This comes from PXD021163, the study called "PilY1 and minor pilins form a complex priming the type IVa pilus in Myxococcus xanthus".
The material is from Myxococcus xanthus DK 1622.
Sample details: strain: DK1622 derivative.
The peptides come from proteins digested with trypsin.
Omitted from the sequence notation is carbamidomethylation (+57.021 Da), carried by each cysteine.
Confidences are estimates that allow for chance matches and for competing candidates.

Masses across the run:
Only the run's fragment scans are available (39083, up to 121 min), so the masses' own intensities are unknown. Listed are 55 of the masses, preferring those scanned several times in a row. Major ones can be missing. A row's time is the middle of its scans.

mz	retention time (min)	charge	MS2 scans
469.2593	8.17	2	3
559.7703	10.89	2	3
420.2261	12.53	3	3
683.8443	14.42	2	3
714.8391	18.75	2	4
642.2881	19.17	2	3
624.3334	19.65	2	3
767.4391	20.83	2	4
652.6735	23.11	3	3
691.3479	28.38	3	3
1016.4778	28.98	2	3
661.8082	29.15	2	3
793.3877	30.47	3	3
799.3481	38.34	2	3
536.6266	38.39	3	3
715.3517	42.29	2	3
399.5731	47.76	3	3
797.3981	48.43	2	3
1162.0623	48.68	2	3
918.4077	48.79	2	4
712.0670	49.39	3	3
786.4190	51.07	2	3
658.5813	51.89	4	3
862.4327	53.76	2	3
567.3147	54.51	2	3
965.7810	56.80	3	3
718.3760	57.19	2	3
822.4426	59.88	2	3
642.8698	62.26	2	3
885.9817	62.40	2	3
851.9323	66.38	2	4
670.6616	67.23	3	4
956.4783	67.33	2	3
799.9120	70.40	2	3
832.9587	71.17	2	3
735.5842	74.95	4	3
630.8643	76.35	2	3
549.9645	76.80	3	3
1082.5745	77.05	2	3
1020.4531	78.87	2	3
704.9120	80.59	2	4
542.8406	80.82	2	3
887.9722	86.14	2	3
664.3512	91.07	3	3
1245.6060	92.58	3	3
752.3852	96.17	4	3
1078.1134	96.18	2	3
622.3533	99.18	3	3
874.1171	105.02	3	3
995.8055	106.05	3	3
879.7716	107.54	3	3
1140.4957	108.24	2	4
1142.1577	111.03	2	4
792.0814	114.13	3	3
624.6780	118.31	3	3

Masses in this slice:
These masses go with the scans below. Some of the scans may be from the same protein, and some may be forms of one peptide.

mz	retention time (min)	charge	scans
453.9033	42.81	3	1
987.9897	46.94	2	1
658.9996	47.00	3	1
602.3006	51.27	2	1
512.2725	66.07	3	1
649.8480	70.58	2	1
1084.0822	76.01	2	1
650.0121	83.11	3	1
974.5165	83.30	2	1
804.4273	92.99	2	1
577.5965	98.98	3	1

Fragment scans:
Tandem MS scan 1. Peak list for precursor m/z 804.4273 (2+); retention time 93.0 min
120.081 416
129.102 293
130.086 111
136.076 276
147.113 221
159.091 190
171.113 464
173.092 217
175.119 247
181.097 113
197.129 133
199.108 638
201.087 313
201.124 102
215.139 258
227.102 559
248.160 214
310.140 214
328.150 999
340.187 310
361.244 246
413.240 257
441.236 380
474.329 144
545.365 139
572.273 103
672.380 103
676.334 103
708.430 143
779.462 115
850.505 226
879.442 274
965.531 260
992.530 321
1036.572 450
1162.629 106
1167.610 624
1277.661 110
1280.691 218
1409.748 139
Interpretation: TPEIMADAAYAILTK (confidence 90%)
Peak assignments:
y1-H2O	129.102
y1-NH3	130.086
immonium Y	136.076
y1	147.113
a2	171.113
b2-H2O	181.097
int(LT-H2O)	197.129
b2	199.108
int(LT)	215.139
int(PE)	227.102
y2	248.160
b3-H2O	310.140
b3	328.150
int(PEI)	340.187
y3	361.244
a4	413.240
b4	441.236
y4	474.329
y5	545.365
b5	572.273
y6	708.430
y7	779.462
y8	850.505
y9	965.531
y10	1036.572
y11	1167.610
y12	1280.691
y13	1409.748

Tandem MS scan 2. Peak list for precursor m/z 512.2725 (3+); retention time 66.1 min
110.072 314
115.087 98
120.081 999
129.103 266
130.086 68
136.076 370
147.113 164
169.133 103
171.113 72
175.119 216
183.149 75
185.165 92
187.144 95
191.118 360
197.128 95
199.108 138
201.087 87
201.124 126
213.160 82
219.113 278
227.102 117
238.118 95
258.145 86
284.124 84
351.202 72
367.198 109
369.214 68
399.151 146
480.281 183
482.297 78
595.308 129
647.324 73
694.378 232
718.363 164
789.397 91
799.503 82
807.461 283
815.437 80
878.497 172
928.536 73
Interpretation: LPGTIYTAAEEIEK (confidence 90%)
Peak assignments:
y1-H2O	129.103
y1-NH3	130.086
immonium Y	136.076
y1	147.113
a2	183.149
y2-H2O	258.145
b4-H2O	351.202
b4	369.214
b5	482.297
y5	647.324
y6	718.363
y7	789.397

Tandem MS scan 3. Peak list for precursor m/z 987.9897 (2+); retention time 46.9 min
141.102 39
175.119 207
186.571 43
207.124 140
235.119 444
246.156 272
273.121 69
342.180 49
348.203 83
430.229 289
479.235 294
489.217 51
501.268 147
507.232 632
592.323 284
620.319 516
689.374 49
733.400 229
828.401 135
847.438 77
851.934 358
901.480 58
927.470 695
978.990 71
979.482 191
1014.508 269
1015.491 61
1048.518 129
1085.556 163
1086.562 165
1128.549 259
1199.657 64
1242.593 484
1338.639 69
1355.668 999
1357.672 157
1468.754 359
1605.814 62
Interpretation: ASNPHILNNSPPLNMEAR (confidence 90%)
Peak assignments:
y1	175.119
int(PH-CO)	207.124
int(PH)	235.119
y2	246.156
b3	273.121
int(LNN)	342.180
int(PHI)	348.203
a5	479.235
b5-H2O	489.217
b5	507.232
a6	592.323
b6	620.319
int(PHILNN)	689.374
b7	733.400
b8	847.438
y15++	851.934
y8	927.470
precursor-H2O++	978.990
precursor-NH3++	979.482
y9	1014.508
b10	1048.518
y10	1128.549
y11	1242.593
y12-NH3	1338.639
y12	1355.668
y13	1468.754
y14	1605.814

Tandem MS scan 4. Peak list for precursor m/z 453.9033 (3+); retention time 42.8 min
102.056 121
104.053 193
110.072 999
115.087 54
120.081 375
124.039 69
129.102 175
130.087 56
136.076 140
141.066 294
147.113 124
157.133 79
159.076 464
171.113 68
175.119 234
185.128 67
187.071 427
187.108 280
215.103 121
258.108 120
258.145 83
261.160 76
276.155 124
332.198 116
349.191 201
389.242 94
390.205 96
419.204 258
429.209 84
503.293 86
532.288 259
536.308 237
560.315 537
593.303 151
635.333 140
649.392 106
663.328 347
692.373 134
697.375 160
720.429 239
Interpretation: RFDLMHGINTR (confidence 99%)
Peak assignments:
immonium M	104.053
immonium H	110.072
immonium F	120.081
int(GI)	171.113
y1	175.119
y6++	349.191
b3	419.204
b7++	429.209
y4	503.293
b4	532.288
y5	560.315
a5	635.333
b5	663.328
y6	697.375

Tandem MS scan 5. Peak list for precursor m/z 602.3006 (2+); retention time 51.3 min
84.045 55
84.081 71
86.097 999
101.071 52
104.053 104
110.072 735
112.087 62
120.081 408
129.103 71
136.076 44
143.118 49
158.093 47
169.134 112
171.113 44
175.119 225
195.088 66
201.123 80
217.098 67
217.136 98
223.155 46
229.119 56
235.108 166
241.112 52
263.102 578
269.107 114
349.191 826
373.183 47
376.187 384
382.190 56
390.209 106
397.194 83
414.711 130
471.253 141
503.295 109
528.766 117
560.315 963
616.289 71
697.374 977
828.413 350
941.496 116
Against scan 4, this peptide measures about 156.10 Da lighter. The peaks in common include scan 4's y1, y4, y5, y6 and y6++. Shifted by that mass: that scan's b3 to 263.102 (b2 here), b4 to 376.187 (b3 here).
Interpretation: FDLMHGINTR (confidence 99%)
Peak assignments:
immonium L/I	86.097
immonium M	104.053
immonium H	110.072
immonium R-NH3	112.087
immonium F	120.081
int(GI-CO)	143.118
y1-NH3	158.093
int(GI)	171.113
y1	175.119
int(HG)	195.088
int(DL-CO)	201.123
int(DL)	229.119
a2	235.108
int(MH-CO)	241.112
b2	263.102
int(MH)	269.107
y6++	349.191
y3-NH3	373.183
b3	376.187
int(LMH)	382.190
y3	390.209
y7++	414.711
y8++	471.253
y4	503.295
y9++	528.766
y5	560.315
y6	697.374
y7	828.413
y8	941.496

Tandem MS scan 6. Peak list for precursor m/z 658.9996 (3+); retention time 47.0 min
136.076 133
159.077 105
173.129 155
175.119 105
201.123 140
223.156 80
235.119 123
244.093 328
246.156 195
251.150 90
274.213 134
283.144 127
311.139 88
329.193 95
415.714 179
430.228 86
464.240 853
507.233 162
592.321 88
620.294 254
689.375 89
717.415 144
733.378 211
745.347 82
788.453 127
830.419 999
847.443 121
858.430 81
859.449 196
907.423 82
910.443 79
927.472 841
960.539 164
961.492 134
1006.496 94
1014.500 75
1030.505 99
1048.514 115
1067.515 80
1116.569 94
Same neutral mass as scan 3, at another charge and at about the same time. Recurring here: that scan's b5, b8, b10, y1, y2, y8 and y9.
Interpretation: ASNPHILNNSPPLNMEAR (confidence 99%)
Peak assignments:
b2	159.077
y1	175.119
int(HI-CO)	223.156
int(PH)	235.119
y2	246.156
int(HI)	251.150
y7++	415.714
y8++	464.240
b5	507.233
int(PHILNN)	689.375
y7	830.419
b8	847.443
y8-NH3	910.443
y8	927.472
b9	961.492
y9	1014.500
b10-H2O	1030.505
b10	1048.514

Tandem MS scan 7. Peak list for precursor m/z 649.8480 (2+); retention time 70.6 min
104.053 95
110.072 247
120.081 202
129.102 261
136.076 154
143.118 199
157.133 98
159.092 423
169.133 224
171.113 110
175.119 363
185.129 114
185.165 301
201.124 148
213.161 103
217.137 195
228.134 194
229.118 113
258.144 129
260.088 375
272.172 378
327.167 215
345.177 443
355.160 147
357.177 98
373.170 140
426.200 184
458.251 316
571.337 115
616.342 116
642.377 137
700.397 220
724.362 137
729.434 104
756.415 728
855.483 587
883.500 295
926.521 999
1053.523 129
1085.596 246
Interpretation: SDGIAVNAIWPR (confidence 99%)
Peak assignments:
int(GI-CO)	143.118
int(IA-CO)	157.133
immonium W	159.092
int(GI)	171.113
y1	175.119
int(IA)	185.129
b3	260.088
y2	272.172
a4	345.177
b4-H2O	355.160
int(DGIA)	357.177
b4	373.170
b5-H2O	426.200
y3	458.251
y4	571.337
y5	642.377
y6	756.415
y7	855.483
y8	926.521

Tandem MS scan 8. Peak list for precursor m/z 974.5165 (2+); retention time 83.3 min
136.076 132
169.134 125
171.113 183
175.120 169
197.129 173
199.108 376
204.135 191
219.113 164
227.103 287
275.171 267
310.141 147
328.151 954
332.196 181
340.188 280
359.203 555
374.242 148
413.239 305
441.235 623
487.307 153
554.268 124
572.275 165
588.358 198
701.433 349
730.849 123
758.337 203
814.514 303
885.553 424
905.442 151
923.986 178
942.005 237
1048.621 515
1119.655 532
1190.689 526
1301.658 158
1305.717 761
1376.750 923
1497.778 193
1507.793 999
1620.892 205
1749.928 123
Against scan 1, the neutral mass is about 340.18 Da heavier. Recurring here: that scan's b2, b3, b4 and b5. Shifted by that mass: scan 1's y3 to 701.433 (y6 here), y4 to 814.514 (y7 here), y5 to 885.553 (y8 here), y6 to 1048.621 (y9 here), y7 to 1119.655 (y10 here).
Interpretation: TPEIMADAAYAILTKPSR (confidence 99%)
Peak assignments:
immonium Y	136.076
a2	171.113
y1	175.120
b2	199.108
int(PE)	227.103
b3-H2O	310.141
b3	328.151
int(PEI)	340.188
y3	359.203
a4	413.239
b4	441.235
b5-H2O	554.268
b5	572.275
y6	701.433
b7	758.337
y7	814.514
y8	885.553
y17++	923.986
y9	1048.621
y10	1119.655
y11	1190.689
y12	1305.717
y13	1376.750
y14	1507.793
y15	1620.892
y16	1749.928

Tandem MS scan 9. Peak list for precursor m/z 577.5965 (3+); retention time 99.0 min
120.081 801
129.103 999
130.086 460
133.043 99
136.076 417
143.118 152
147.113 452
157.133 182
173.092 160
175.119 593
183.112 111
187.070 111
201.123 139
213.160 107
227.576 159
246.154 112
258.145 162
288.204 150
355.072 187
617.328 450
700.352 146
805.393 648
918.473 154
Interpretation: FGMSMCVLGMAEELR (confidence 90%)
Peak assignments:
immonium F	120.081
immonium C(cam)	133.043
y1	175.119
int(VL)	213.160
y2	288.204
y5	617.328
y7	805.393
y8	918.473

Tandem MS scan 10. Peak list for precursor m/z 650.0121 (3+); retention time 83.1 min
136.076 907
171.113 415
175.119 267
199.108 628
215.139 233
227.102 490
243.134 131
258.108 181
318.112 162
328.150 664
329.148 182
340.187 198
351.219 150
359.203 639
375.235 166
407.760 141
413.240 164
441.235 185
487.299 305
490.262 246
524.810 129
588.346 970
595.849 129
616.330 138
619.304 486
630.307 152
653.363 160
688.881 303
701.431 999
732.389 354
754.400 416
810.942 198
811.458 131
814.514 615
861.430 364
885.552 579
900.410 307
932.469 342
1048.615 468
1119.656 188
The same neutral mass as scan 8, at another charge and at about the same time. Shared peaks include scan 8's b4, y1, y3, y6, y7, y8, y9 and y10.
Interpretation: TPEIMADAAYAILTKPSR (confidence 99%)
Peak assignments:
immonium Y	136.076
a2	171.113
y1	175.119
b2	199.108
int(LT)	215.139
int(PE)	227.102
int(EI)	243.134
int(ADA)	258.108
int(MAD)	318.112
b3	328.150
int(ADAA)	329.148
int(PEI)	340.187
y6++	351.219
y3	359.203
y7++	407.760
a4	413.240
b4	441.235
y4	487.299
y9++	524.810
y5	588.346
y11++	595.849
y17+++	616.330
y12++	653.363
y13++	688.881
y6	701.431
y14++	754.400
y15++	810.942
y7	814.514
y8	885.552
b9	900.410
y9	1048.615
y10	1119.656
Another precursor seems to contribute: TATEQVVASMAEIEDVTR, 3+, precursor 650.66. Ions: y3 375.235, y4 490.262, y5 619.304, b6 630.307, y6 732.389, y7 861.430, y8 932.469

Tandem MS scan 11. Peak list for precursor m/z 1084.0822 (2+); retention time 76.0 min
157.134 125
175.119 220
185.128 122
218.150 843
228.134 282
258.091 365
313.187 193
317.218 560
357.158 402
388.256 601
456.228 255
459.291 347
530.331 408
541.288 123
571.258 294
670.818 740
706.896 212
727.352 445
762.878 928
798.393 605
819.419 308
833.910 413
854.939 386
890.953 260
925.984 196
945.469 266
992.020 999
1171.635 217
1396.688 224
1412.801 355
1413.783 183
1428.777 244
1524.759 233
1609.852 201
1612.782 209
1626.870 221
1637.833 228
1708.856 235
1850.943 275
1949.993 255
Interpretation: ALPCVVDIRDEQQIAAAVAK (confidence 99%)
Peak assignments:
a2	157.134
b2	185.128
y2	218.150
int(PC)	258.091
int(QIA)	313.187
y3	317.218
int(PCV)	357.158
y4	388.256
int(PCVV)	456.228
y5	459.291
y6	530.331
int(PCVVD)	571.258
y13++	706.896
b13++	762.878
b14++	819.419
b15++	854.939
b17++	925.984
y18++	992.020
b12	1396.688
b13	1524.759
y15-NH3	1609.852
y15	1626.870
b14	1637.833
b15	1708.856
b17	1850.943

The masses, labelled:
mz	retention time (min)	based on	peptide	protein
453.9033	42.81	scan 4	RFDLMHGINTR	Oxidoreductase, short chain dehydrogenase/reductase family (Q1CW00)
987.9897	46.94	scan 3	ASNPHILNNSPPLNMEAR	Oxidoreductase, short chain dehydrogenase/reductase family (Q1CW00)
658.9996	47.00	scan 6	ASNPHILNNSPPLNMEAR	Oxidoreductase, short chain dehydrogenase/reductase family (Q1CW00)
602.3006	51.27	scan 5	FDLMHGINTR	Oxidoreductase, short chain dehydrogenase/reductase family (Q1CW00)
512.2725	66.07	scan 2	LPGTIYTAAEEIEK	Oxidoreductase, short chain dehydrogenase/reductase family (Q1CW00)
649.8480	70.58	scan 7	SDGIAVNAIWPR	Oxidoreductase, short chain dehydrogenase/reductase family (Q1CW00)
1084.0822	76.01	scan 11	ALPCVVDIRDEQQIAAAVAK	Oxidoreductase, short chain dehydrogenase/reductase family (Q1CW00)
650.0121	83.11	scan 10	TPEIMADAAYAILTKPSR	Oxidoreductase, short chain dehydrogenase/reductase family (Q1CW00)
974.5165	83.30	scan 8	TPEIMADAAYAILTKPSR	Oxidoreductase, short chain dehydrogenase/reductase family (Q1CW00)
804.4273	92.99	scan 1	TPEIMADAAYAILTK	Oxidoreductase, short chain dehydrogenase/reductase family (Q1CW00)
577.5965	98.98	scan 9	FGMSMCVLGMAEELR	Oxidoreductase, short chain dehydrogenase/reductase family (Q1CW00)

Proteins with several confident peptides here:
- Scans 1, 2, 3, 4, 5, 6, 7, 8, 9, 10 and 11: 9 peptides of Oxidoreductase, short chain dehydrogenase/reductase family (MXAN_7310, Q1CW00). These scans cover residues 46-59, 64-83, 113-123, 139-156, 169-195 and 218-235 of its 273 residues.